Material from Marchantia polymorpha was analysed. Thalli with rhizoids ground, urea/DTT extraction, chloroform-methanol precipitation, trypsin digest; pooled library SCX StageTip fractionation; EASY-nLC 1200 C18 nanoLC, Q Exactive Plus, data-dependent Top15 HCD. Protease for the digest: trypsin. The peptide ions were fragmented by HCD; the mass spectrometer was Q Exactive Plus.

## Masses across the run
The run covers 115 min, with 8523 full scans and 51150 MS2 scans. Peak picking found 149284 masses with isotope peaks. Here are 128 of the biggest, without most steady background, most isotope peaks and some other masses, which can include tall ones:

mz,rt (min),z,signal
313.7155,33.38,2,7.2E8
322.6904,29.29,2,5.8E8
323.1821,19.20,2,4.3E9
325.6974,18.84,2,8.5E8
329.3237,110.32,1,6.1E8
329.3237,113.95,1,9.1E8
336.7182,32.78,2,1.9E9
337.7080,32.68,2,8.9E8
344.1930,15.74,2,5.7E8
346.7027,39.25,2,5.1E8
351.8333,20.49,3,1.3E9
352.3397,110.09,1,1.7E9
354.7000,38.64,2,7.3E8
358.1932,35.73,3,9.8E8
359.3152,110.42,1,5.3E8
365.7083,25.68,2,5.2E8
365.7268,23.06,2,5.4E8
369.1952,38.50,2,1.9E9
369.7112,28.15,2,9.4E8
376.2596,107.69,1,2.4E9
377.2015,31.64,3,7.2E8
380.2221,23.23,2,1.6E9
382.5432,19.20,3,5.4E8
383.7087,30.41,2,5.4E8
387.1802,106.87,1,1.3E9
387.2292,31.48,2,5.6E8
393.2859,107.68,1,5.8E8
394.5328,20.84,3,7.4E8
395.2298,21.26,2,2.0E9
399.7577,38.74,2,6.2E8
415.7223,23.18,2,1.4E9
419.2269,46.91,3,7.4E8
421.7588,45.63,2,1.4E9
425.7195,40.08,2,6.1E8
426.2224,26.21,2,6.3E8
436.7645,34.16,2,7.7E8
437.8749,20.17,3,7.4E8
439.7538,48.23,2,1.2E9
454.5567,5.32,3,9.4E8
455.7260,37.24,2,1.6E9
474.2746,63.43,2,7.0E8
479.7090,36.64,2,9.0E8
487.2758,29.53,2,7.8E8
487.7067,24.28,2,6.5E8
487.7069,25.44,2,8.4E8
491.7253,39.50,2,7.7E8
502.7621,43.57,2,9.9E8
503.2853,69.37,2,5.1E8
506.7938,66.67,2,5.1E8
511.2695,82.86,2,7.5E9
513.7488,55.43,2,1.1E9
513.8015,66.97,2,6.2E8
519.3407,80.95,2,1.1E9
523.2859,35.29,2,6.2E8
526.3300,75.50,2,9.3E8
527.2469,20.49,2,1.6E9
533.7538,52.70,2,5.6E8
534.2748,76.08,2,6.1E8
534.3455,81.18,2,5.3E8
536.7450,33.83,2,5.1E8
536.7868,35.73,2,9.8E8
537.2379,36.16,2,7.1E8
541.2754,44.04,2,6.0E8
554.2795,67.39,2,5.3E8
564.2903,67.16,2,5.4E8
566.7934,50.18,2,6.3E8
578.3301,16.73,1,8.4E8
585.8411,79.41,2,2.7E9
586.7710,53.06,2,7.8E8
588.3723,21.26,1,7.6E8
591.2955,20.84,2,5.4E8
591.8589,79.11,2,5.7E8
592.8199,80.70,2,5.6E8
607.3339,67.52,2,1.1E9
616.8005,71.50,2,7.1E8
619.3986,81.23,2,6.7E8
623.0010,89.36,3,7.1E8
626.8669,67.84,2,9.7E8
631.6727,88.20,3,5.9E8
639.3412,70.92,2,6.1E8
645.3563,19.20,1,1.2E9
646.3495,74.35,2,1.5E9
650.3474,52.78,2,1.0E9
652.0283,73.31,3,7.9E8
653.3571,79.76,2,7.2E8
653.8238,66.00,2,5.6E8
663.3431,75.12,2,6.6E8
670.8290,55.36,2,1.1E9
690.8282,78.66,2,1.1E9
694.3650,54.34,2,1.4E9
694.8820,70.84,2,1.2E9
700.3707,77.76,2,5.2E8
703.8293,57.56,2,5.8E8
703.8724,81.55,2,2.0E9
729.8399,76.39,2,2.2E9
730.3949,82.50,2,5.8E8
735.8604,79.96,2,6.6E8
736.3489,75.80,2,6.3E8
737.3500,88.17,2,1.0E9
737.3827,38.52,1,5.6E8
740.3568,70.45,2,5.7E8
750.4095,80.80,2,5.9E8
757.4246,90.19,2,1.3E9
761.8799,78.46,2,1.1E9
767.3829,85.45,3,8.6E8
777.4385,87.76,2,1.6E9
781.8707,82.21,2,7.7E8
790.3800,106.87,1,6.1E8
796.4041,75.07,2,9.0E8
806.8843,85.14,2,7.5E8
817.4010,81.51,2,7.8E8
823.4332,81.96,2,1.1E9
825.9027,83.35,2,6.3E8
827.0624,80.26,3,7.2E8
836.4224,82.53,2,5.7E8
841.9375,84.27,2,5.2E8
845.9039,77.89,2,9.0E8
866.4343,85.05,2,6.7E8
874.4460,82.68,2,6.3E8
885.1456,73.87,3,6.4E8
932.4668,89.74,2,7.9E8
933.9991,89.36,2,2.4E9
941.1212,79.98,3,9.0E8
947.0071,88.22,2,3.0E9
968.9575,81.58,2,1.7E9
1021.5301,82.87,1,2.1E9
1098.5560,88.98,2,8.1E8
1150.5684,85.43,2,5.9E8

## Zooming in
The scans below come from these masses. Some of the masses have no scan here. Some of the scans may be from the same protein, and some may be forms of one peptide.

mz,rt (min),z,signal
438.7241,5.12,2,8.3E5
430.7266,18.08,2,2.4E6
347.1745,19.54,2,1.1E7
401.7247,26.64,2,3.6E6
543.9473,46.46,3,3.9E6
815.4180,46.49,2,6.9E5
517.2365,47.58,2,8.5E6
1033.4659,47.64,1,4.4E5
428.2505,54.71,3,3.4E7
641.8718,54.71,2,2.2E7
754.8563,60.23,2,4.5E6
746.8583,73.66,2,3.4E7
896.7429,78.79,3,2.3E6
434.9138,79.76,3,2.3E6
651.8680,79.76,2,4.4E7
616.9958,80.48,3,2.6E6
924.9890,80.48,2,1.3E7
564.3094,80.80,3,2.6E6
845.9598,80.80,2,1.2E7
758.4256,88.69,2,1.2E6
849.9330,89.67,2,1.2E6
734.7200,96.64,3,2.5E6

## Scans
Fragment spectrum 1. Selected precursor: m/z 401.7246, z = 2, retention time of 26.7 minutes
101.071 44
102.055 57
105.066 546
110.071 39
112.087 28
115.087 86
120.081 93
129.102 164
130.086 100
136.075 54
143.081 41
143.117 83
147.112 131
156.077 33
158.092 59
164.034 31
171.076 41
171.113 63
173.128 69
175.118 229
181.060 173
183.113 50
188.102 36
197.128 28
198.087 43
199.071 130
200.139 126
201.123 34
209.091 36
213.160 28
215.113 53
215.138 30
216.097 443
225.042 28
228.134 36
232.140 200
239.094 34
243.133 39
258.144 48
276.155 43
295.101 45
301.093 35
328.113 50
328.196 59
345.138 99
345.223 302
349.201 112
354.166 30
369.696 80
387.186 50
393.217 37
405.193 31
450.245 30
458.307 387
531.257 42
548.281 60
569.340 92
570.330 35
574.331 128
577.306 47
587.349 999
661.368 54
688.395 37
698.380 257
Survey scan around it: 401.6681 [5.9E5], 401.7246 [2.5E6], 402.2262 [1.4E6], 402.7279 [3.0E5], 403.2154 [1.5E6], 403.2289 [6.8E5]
Putative peptide: SQEILGR (0.99)
Marked peaks:
175.118,y1
232.140,y2
345.223,y3
458.307,y4
587.349,y5
216.097,b2
345.138,b3
158.092,y1-17
215.113,y2-17
328.196,y3-17
569.340,y5-18
698.380,y6-17
349.201,y6-18(2+)
198.087,b2-18
199.071,b2-17
328.113,b3-17
188.102,a2
143.117,internal LG-28
171.113,internal LG
215.138,internal EI-28
243.133,internal EI
101.071,immonium Q
102.055,immonium E
112.087,immonium R-17

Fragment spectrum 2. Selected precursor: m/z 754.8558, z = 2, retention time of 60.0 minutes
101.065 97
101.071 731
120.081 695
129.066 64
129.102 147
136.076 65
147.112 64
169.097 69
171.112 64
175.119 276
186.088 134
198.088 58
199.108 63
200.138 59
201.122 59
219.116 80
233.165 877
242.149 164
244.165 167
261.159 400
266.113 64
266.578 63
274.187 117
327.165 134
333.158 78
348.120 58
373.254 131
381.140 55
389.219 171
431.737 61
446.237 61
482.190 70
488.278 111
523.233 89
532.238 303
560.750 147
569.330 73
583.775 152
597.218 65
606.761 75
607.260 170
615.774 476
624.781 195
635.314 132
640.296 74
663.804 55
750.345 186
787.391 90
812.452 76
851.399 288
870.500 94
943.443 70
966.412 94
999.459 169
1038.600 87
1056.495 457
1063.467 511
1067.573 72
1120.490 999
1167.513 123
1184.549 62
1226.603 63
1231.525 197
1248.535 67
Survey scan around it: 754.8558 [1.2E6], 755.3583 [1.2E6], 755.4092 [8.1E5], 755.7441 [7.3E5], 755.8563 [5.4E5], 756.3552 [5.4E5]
Putative peptide: FLQGPDTDM(+15.99)DVVR (0.99)
Marked peaks:
175.119,y1
274.187,y2
373.254,y3
488.278,y4
635.314,y5
750.345,y6
851.399,y7
966.412,y8
1063.467,y9
532.238,y9(2+)
1120.490,y10
560.750,y10(2+)
1248.535,y11
624.781,y11(2+)
261.159,b2
389.219,b3
446.237,b4
787.391,y7-64
523.233,y9-18(2+)
1056.495,y10-64
1184.549,y11-64
1231.525,y11-17
615.774,y11-18(2+)
640.296,b6-18
233.165,a2
186.088,internal QG
242.149,internal LQ
101.071,immonium Q
120.081,immonium F

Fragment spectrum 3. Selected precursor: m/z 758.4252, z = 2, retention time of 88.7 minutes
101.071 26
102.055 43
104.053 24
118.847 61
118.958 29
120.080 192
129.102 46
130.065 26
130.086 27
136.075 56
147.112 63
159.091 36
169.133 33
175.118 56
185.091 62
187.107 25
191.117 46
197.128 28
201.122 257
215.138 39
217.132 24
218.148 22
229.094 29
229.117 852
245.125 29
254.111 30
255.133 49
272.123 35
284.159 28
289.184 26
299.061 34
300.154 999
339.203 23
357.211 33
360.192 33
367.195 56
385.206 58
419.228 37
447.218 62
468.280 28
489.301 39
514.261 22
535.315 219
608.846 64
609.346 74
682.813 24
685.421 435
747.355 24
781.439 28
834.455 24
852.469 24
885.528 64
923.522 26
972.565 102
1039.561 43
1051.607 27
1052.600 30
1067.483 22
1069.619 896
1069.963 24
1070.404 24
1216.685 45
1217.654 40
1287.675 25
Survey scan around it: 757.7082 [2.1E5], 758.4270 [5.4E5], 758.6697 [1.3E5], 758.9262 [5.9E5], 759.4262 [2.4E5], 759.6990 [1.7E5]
Putative peptide: DLAFPSSIPVSLAAK (0.99)
Marked peaks:
147.112,y1
218.148,y2
289.184,y3
489.301,y5
685.421,y7
885.528,y9
972.565,y10
1069.619,y11
535.315,y11(2+)
1216.685,y12
608.846,y12(2+)
229.117,b2
300.154,b3
447.218,b4
129.102,y1-18
130.086,y1-17
1051.607,y11-18
1052.600,y11-17
201.122,a2
419.228,a4
169.133,internal PV-28
185.091,internal PS
187.107,internal VS
197.128,internal PV
217.132,internal FP-28
245.125,internal FP
254.111,internal PSS-18
272.123,internal PSS
284.159,internal PVS
385.206,internal PSSI
468.280,internal PVSLA
120.080,immonium F
609.346,y12(2+)+i

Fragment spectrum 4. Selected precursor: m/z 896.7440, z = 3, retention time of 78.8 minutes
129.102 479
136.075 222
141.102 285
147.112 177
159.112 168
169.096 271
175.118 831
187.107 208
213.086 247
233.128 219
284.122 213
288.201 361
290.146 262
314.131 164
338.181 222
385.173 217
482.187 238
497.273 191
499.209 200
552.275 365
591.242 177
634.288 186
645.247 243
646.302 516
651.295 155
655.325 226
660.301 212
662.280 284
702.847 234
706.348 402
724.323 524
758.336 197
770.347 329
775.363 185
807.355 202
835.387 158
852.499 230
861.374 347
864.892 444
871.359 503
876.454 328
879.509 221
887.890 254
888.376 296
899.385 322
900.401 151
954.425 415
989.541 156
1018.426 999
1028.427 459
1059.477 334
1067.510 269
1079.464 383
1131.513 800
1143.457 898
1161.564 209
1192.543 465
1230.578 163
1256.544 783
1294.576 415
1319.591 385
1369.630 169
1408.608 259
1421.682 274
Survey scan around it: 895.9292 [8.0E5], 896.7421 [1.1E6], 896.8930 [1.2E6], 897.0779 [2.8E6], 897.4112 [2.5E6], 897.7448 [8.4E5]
Putative peptide: ASDKPLTEC(+57.02)GPYILDEEDAM(+15.99)VYR (0.90)
Marked peaks:
175.118,y1
338.181,y2
655.325,y5
770.347,y6
899.385,y7
1028.427,y8
1143.457,y9
1256.544,y10
1369.630,y11
1059.477,b10
1319.591,b12
660.301,b12(2+)
706.348,y6-64
835.387,y7-64
1079.464,y9-64
1192.543,y10-64
758.336,y12-17(2+)
385.173,b4-17
651.295,b12-18(2+)
136.075,immonium Y

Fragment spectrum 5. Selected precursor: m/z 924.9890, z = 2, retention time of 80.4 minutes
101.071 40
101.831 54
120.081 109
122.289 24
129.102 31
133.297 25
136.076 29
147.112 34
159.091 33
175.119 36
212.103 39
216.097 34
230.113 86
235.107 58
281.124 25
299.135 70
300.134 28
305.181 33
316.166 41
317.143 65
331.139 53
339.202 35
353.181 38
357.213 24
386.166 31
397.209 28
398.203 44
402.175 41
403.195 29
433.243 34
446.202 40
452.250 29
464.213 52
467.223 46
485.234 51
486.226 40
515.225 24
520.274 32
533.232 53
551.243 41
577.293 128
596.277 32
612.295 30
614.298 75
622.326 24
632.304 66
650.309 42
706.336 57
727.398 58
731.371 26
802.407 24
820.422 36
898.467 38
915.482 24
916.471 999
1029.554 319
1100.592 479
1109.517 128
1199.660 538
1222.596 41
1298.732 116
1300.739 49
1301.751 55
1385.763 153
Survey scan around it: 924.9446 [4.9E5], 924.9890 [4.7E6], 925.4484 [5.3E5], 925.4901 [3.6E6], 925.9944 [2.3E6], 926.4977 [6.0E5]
Putative peptide: FSTQSVVALPLEGSQSAK (0.99)
Marked peaks:
147.112,y1
305.181,y3
433.243,y4
520.274,y5
577.293,y6
706.336,y7
916.471,y9
1029.554,y10
1100.592,y11
1199.660,y12
1298.732,y13
1385.763,y14
235.107,b2
464.213,b4
551.243,b5
650.309,b6
820.422,b8
129.102,y1-18
898.467,y9-18
446.202,b4-18
533.232,b5-18
632.304,b6-18
731.371,b7-18
802.407,b8-18
212.103,internal TQ-18
216.097,internal QS
230.113,internal TQ
299.135,internal STQ-18
317.143,internal STQ
357.213,internal SVVA
397.209,internal PLEG
612.295,internal PLEGSQ
101.071,immonium Q
120.081,immonium F

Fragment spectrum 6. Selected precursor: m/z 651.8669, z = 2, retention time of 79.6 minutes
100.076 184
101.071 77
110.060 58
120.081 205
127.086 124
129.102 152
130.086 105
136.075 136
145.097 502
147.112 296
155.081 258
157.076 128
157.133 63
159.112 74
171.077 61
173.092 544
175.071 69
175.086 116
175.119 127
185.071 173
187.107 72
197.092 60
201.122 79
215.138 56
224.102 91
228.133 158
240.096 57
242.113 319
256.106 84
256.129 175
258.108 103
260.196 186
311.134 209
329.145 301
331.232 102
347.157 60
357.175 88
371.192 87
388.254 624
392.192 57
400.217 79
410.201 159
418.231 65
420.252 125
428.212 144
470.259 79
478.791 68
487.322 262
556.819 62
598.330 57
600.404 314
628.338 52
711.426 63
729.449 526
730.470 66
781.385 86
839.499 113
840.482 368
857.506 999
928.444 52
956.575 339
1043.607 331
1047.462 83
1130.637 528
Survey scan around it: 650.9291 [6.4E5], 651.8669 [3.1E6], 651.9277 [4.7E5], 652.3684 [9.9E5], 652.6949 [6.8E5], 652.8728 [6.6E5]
Putative peptide: ATSSVQELVGALK (0.99)
Marked peaks:
147.112,y1
260.196,y2
331.232,y3
388.254,y4
487.322,y5
600.404,y6
729.449,y7
857.506,y8
956.575,y9
478.791,y9(2+)
1043.607,y10
1130.637,y11
173.092,b2
347.157,b4
129.102,y1-18
130.086,y1-17
839.499,y8-18
840.482,y8-17
420.252,y8-18(2+)
556.819,y11-18(2+)
155.081,b2-18
242.113,b3-18
329.145,b4-18
428.212,b5-18
145.097,a2
159.112,internal SV-28
175.071,internal SS
187.107,internal SV
228.133,internal VQ
240.096,internal QE-18
258.108,internal QE
357.175,internal VQE
371.192,internal QEL
470.259,internal VQEL
101.071,immonium Q

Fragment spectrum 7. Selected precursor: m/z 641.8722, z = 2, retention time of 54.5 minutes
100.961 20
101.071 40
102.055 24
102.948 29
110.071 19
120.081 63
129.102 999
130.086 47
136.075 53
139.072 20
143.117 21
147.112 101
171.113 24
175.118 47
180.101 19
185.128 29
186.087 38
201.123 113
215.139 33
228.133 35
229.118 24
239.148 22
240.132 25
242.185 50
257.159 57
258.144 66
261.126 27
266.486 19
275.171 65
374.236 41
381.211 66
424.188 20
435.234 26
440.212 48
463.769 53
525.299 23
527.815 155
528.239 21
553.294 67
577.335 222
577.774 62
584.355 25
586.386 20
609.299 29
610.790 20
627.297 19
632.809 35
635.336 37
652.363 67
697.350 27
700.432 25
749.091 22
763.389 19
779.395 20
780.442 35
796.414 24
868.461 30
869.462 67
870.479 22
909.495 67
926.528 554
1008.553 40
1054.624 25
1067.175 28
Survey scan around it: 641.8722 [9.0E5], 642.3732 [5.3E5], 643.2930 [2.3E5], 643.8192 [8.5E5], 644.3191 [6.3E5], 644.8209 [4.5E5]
Putative peptide: DLKPENVLVQK (0.99)
Marked peaks:
147.112,y1
275.171,y2
374.236,y3
586.386,y5
700.432,y6
926.528,y8
463.769,y8(2+)
1054.624,y9
527.815,y9(2+)
584.355,y10(2+)
229.118,b2
697.350,b6
796.414,b7
909.495,b8
129.102,y1-18
130.086,y1-17
257.159,y2-18
258.144,y2-17
779.395,b7-17
201.123,a2
440.212,internal PENV
553.294,internal PENVL
652.363,internal PENVLV
101.071,immonium Q
102.055,immonium E

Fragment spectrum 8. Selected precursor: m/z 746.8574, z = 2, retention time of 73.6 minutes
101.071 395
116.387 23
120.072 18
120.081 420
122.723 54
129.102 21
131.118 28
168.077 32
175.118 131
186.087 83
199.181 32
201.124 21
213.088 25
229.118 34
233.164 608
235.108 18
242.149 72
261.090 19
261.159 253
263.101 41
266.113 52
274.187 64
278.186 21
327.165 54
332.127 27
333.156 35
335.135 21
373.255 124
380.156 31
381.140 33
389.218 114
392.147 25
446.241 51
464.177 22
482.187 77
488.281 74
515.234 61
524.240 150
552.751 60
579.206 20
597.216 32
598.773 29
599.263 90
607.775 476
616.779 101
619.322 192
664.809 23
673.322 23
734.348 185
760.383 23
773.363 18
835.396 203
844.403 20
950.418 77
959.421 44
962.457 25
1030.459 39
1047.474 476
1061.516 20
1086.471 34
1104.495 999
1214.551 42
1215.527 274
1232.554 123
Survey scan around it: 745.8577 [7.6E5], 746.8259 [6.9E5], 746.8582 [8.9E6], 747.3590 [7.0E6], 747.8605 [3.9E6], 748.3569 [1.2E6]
Compared with scan 2, the neutral mass is about 16.00 Da lighter. Shared peaks include scan 2's b2, b3, b4, y1, y2, y3 and y4. Shifted by that mass: that scan's y5 to 619.322, y6 to 734.348, y7 to 835.396, y8 to 950.418, y9 to 1047.474.
Putative peptide: FLQGPDTDMDVVR (0.99)
Marked peaks:
175.118,y1
274.187,y2
373.255,y3
488.281,y4
619.322,y5
734.348,y6
835.396,y7
950.418,y8
1047.474,y9
524.240,y9(2+)
1104.495,y10
552.751,y10(2+)
1232.554,y11
616.779,y11(2+)
673.322,y12(2+)
261.159,b2
389.218,b3
446.241,b4
515.234,y9-18(2+)
1214.551,y11-18
1215.527,y11-17
607.775,y11-18(2+)
664.809,y12-17(2+)
233.164,a2
186.087,internal QG
213.088,internal PD
242.149,internal LQ
101.071,immonium Q
120.081,immonium F

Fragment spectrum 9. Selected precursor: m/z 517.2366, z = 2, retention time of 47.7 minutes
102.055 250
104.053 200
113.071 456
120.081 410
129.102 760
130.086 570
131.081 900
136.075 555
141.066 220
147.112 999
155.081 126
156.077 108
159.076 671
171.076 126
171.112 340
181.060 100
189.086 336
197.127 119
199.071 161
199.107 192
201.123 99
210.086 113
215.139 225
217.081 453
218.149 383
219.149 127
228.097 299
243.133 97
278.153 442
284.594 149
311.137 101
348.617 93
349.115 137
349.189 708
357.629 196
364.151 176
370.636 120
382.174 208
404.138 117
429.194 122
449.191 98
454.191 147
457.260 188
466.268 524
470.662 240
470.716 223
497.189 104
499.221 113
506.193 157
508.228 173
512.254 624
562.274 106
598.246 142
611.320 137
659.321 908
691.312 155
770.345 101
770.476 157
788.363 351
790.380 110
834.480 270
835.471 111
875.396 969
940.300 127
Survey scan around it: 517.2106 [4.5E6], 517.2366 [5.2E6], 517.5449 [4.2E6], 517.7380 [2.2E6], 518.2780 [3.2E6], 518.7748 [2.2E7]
Putative peptide: GTSEFYAMK (0.99)
Marked peaks:
147.112,y1
278.153,y2
349.189,y3
512.254,y4
659.321,y5
788.363,y6
875.396,y7
159.076,b2
129.102,y1-18
130.086,y1-17
770.345,y6-18
429.194,y7-18(2+)
141.066,b2-18
228.097,b3-18
131.081,a2
508.228,prec-18(2+)
171.076,internal TS-18
189.086,internal TS
199.071,internal SE-18
217.081,internal SE
311.137,internal FY
364.151,internal SEF
382.174,internal FYA
102.055,immonium E
104.053,immonium M
120.081,immonium F
136.075,immonium Y

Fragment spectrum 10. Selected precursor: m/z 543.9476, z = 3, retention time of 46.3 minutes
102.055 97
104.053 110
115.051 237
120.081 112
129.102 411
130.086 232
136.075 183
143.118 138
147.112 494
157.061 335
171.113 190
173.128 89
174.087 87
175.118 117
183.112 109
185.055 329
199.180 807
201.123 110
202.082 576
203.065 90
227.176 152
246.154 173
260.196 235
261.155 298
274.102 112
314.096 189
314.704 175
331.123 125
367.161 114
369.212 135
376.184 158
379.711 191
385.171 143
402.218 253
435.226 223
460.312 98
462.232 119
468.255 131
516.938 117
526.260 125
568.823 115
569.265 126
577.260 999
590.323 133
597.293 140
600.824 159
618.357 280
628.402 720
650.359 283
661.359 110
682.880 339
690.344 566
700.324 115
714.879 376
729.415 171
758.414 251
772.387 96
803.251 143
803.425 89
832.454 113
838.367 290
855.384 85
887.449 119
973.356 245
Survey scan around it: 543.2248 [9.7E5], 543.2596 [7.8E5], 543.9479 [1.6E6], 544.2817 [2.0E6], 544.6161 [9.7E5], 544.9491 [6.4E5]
Putative peptide: SNEVRPN(+0.98)GM(+15.99)PASLIK (0.95)
Marked peaks:
147.112,y1
260.196,y2
460.312,y4
628.402,y6
314.704,y6(2+)
832.454,y8
600.824,y11(2+)
650.359,y12(2+)
714.879,y13(2+)
202.082,b2
331.123,b3
855.384,b8
129.102,y1-18
130.086,y1-17
758.414,y7-17
379.711,y7-17(2+)
568.823,y11-64(2+)
618.357,y12-64(2+)
682.880,y13-64(2+)
185.055,b2-17
314.096,b3-17
569.265,b5-17
838.367,b8-17
174.087,a2
173.128,internal SL-28
183.112,internal SL-18
199.180,internal LI-28
201.123,internal SL
227.176,internal LI
369.212,internal PASL
468.255,internal VRPN(+0.98)
102.055,immonium E
104.053,immonium M

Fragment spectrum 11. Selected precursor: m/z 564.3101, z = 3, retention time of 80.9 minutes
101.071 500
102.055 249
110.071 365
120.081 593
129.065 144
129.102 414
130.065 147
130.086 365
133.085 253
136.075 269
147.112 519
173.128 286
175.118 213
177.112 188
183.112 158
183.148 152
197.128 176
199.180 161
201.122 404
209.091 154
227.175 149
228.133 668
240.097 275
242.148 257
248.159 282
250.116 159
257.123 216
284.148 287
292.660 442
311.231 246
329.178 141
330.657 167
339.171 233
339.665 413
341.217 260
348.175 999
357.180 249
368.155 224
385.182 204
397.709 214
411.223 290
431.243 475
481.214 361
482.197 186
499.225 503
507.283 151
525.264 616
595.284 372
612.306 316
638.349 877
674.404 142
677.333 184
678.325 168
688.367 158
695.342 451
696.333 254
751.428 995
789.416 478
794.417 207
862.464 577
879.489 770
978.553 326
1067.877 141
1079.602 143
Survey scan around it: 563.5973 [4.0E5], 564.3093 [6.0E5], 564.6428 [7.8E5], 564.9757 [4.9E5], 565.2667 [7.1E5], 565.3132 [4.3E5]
Putative peptide: QQQNITVQLLNYTK (0.99)
Marked peaks:
147.112,y1
248.159,y2
411.223,y3
525.264,y4
638.349,y5
751.428,y6
879.489,y7
978.553,y8
1079.602,y9
257.123,b2
385.182,b3
499.225,b4
612.306,b5
129.102,y1-18
130.086,y1-17
862.464,y7-17
431.243,y7-18(2+)
240.097,b2-17
368.155,b3-17
481.214,b4-18
482.197,b4-17
595.284,b5-17
695.342,b6-18
696.333,b6-17
794.417,b7-18
101.071,a1
173.128,internal TV-28
183.112,internal TV-18
199.180,internal LL-28
201.122,internal TV
227.175,internal LL
228.133,internal NI
242.148,internal QL
329.178,internal NIT
341.217,internal VQL
136.075,immonium Y

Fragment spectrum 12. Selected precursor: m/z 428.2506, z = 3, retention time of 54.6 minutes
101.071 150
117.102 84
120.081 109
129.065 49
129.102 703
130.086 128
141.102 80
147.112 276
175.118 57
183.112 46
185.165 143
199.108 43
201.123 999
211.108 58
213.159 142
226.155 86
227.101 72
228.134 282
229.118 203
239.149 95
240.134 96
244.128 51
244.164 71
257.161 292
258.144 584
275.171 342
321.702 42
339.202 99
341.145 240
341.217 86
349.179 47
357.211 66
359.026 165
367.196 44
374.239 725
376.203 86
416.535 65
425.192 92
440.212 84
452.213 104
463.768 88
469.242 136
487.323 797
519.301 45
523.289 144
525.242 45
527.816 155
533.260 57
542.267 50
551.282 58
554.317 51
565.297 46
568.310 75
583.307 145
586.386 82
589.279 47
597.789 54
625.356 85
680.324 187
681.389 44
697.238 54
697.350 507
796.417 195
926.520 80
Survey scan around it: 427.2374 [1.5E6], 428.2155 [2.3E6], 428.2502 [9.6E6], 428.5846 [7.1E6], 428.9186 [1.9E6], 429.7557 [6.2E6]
The same neutral mass as scan 7, in a different charge state and at about the same time. Recurring here: that scan's b7, y1, y2, y3, y5, y8, y8(2+) and y9(2+).
Putative peptide: DLKPENVLVQK (0.99)
Marked peaks:
147.112,y1
275.171,y2
374.239,y3
487.323,y4
244.164,y4(2+)
586.386,y5
926.520,y8
463.768,y8(2+)
527.816,y9(2+)
229.118,b2
357.211,b3
583.307,b5
697.350,b6
349.179,b6(2+)
796.417,b7
129.102,y1-18
130.086,y1-17
257.161,y2-18
258.144,y2-17
519.301,y9-17(2+)
211.108,b2-18
339.202,b3-18
565.297,b5-18
680.324,b6-17
201.123,a2
185.165,internal VL-28
199.108,internal PE-28
213.159,internal VL
226.155,internal KP
227.101,internal PE
228.134,internal VQ
341.145,internal PEN
341.217,internal LVQ
440.212,internal PENV
469.242,internal KPEN
101.071,immonium Q

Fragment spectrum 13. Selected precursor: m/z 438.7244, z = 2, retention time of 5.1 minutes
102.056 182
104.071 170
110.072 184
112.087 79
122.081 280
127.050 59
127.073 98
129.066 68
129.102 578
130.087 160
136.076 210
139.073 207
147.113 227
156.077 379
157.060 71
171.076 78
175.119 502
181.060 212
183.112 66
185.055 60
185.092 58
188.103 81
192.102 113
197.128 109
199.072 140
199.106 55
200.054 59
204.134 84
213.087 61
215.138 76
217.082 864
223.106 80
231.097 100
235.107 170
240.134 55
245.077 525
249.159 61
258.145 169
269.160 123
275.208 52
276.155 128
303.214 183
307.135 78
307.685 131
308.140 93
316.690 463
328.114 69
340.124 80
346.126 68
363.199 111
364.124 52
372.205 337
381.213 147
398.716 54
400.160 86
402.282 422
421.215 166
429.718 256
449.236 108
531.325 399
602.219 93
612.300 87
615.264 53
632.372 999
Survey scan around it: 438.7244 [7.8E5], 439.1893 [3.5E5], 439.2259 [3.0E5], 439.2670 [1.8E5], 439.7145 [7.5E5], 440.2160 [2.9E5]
Putative peptide: DETEVKR (0.99)
Marked peaks:
175.119,y1
303.214,y2
402.282,y3
531.325,y4
632.372,y5
316.690,y5(2+)
381.213,y6(2+)
245.077,b2
346.126,b3
307.685,y5-18(2+)
372.205,y6-18(2+)
328.114,b3-18
217.082,a2
429.718,prec-18(2+)
213.087,internal ET-18
231.097,internal ET
102.056,immonium E
112.087,immonium R-17

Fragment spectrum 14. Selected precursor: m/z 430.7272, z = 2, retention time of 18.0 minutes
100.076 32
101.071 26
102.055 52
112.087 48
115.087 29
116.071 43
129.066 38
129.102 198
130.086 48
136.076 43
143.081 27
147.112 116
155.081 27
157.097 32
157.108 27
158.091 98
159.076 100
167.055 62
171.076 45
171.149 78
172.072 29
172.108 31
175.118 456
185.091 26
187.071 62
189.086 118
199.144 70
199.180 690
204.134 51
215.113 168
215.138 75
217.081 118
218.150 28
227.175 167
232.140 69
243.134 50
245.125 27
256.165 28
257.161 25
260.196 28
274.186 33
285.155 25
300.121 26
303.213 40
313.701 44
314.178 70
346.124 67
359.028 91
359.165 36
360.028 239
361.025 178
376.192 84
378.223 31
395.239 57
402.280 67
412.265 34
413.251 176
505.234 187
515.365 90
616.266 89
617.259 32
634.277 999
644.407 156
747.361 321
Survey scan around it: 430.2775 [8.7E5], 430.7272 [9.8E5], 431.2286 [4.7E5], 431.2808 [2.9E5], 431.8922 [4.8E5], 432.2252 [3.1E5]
Putative peptide: LLEENSR (0.90) or LLENSER (0.10)
Different peptides fit this precursor.
Marked peaks (best match):
175.118,y1
376.192,y3
505.234,y4
634.277,y5
747.361,y6
227.175,b2
157.108,y1-18
158.091,y1-17
245.125,y2-17
359.165,y3-17
616.266,y5-18
199.180,a2
215.138,internal LE-28
243.134,internal LE
102.055,immonium E
112.087,immonium R-17

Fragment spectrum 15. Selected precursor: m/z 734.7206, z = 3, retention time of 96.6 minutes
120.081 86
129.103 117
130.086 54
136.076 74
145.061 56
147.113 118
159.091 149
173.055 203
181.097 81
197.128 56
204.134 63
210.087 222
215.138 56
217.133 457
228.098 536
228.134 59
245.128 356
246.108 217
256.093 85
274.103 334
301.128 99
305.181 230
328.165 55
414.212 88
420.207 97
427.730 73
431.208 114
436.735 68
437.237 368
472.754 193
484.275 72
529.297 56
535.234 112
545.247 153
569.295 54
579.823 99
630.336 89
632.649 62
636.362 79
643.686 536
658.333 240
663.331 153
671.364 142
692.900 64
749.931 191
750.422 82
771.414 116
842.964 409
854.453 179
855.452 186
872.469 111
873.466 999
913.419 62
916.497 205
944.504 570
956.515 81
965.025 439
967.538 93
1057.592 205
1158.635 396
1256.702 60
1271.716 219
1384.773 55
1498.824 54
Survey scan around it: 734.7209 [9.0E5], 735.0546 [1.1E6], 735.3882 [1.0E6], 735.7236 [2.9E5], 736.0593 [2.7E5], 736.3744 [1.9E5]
Putative peptide: DGTPFWNLLTIAPIKDDTGK (0.99)
Marked peaks:
147.113,y1
204.134,y2
305.181,y3
420.207,y4
535.234,y5
663.331,y6
873.466,y8
437.237,y8(2+)
944.504,y9
472.754,y9(2+)
1057.592,y10
529.297,y10(2+)
1158.635,y11
579.823,y11(2+)
1271.716,y12
636.362,y12(2+)
692.900,y13(2+)
749.931,y14(2+)
842.964,y15(2+)
916.497,y16(2+)
965.025,y17(2+)
643.686,y17(3+)
173.055,b2
274.103,b3
129.103,y1-18
130.086,y1-17
855.452,y8-18
956.515,y17-17(2+)
256.093,b3-18
913.419,b8-18
145.061,a2
246.108,a3
197.128,internal LT-18
215.138,internal LT
217.133,internal PF-28
228.134,internal NL
245.128,internal PF
301.128,internal WN
414.212,internal WNL
431.208,internal PFW
545.247,internal PFWN
569.295,internal PIKDD
658.333,internal PFWNL
771.414,internal PFWNLL
120.081,immonium F
159.091,immonium W

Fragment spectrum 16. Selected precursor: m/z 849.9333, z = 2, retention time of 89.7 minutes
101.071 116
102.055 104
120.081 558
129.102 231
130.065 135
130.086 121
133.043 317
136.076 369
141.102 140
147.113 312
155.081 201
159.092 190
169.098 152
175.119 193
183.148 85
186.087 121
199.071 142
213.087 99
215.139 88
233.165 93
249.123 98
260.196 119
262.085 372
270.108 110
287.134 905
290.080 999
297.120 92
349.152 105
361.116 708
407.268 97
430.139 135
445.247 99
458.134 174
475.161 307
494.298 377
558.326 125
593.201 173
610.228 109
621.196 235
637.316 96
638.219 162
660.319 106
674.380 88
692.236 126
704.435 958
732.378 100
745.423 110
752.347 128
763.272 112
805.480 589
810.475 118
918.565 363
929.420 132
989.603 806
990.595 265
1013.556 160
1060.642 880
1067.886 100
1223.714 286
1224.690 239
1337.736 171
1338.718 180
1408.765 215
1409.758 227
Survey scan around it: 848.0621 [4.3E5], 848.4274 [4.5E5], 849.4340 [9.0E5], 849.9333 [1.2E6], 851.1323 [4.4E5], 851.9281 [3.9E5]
Putative peptide: C(+57.02)EANYAALTPISFLK at M+1 (0.99)
Marked peaks:
147.113,y1
260.196,y2
407.268,y3
494.298,y4
704.435,y6
805.480,y7
918.565,y8
989.603,y9
1060.642,y10
1223.714,y11
1337.736,y12
1408.765,y13
290.080,b2
361.116,b3
475.161,b4
638.219,b5
129.102,y1-18
130.086,y1-17
458.134,b4-17
621.196,b5-17
692.236,b6-17
763.272,b7-17
133.043,a1
262.085,a2
610.228,a5
186.087,internal AN
215.139,internal LT
349.152,internal ANY
445.247,internal PISF
558.326,internal PISFL
102.055,immonium E
120.081,immonium F
136.076,immonium Y
1409.758,y13+i

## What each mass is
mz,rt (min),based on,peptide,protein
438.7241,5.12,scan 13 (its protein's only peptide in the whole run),DETEVKR,ubiquitinyl hydrolase 1 (A0AAF6AL58) (rests on one peptide)
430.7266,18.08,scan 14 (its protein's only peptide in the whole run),LLEENSR,NPH3 domain-containing protein (A0A176VVR2) (rests on one peptide)
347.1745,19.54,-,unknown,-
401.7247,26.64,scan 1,SQEILGR,Uncharacterized protein (A0AAF6C062)
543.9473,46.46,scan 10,SNEVRPN(+0.98)GM(+15.99)PASLIK,non-specific serine/threonine protein kinase (A0A176WSA1)
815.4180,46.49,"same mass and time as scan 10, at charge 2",SNEVRPN(+0.98)GM(+15.99)PASLIK,non-specific serine/threonine protein kinase (A0A176WSA1)
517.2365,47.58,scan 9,GTSEFYAMK,non-specific serine/threonine protein kinase (A0A176WSA1)
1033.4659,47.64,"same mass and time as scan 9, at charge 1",GTSEFYAMK,non-specific serine/threonine protein kinase (A0A176WSA1)
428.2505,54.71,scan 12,DLKPENVLVQK,non-specific serine/threonine protein kinase (A0A176WSA1)
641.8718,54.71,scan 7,DLKPENVLVQK,non-specific serine/threonine protein kinase (A0A176WSA1)
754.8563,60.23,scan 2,FLQGPDTDM(+15.99)DVVR,non-specific serine/threonine protein kinase (A0A176WSA1)
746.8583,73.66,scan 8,FLQGPDTDMDVVR,non-specific serine/threonine protein kinase (A0A176WSA1)
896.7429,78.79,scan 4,ASDKPLTEC(+57.02)GPYILDEEDAM(+15.99)VYR,AB hydrolase-1 domain-containing protein (A0A176VK77)
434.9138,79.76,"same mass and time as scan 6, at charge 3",ATSSVQELVGALK,non-specific serine/threonine protein kinase (A0A176WSA1)
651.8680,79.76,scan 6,ATSSVQELVGALK,non-specific serine/threonine protein kinase (A0A176WSA1)
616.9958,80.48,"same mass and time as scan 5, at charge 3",FSTQSVVALPLEGSQSAK,non-specific serine/threonine protein kinase (A0A176WSA1)
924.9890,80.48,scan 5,FSTQSVVALPLEGSQSAK,non-specific serine/threonine protein kinase (A0A176WSA1)
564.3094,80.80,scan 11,QQQNITVQLLNYTK,non-specific serine/threonine protein kinase (A0A176WSA1)
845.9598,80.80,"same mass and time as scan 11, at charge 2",QQQNITVQLLNYTK,non-specific serine/threonine protein kinase (A0A176WSA1)
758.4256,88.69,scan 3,DLAFPSSIPVSLAAK,non-specific serine/threonine protein kinase (A0A176WSA1)
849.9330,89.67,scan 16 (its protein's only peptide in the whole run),C(+57.02)EANYAALTPISFLK at M+1,AMP-dependent synthetase/ligase domain-containing protein (A0A176VFR8) (rests on one peptide)
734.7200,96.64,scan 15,DGTPFWNLLTIAPIKDDTGK,non-specific serine/threonine protein kinase (A0A176WSA1)

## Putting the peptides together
- Scans 2, 3, 5, 6, 7, 8, 9, 10, 11, 12 and 15: 9 peptides of non-specific serine/threonine protein kinase (AXG93_2587s1380, A0A176WSA1). These scans cover residues 364-383, 403-417, 426-438, 474-491, 630-642, 650-663, 800-808, 904-914 and 1024-1038 of its 1115 residues.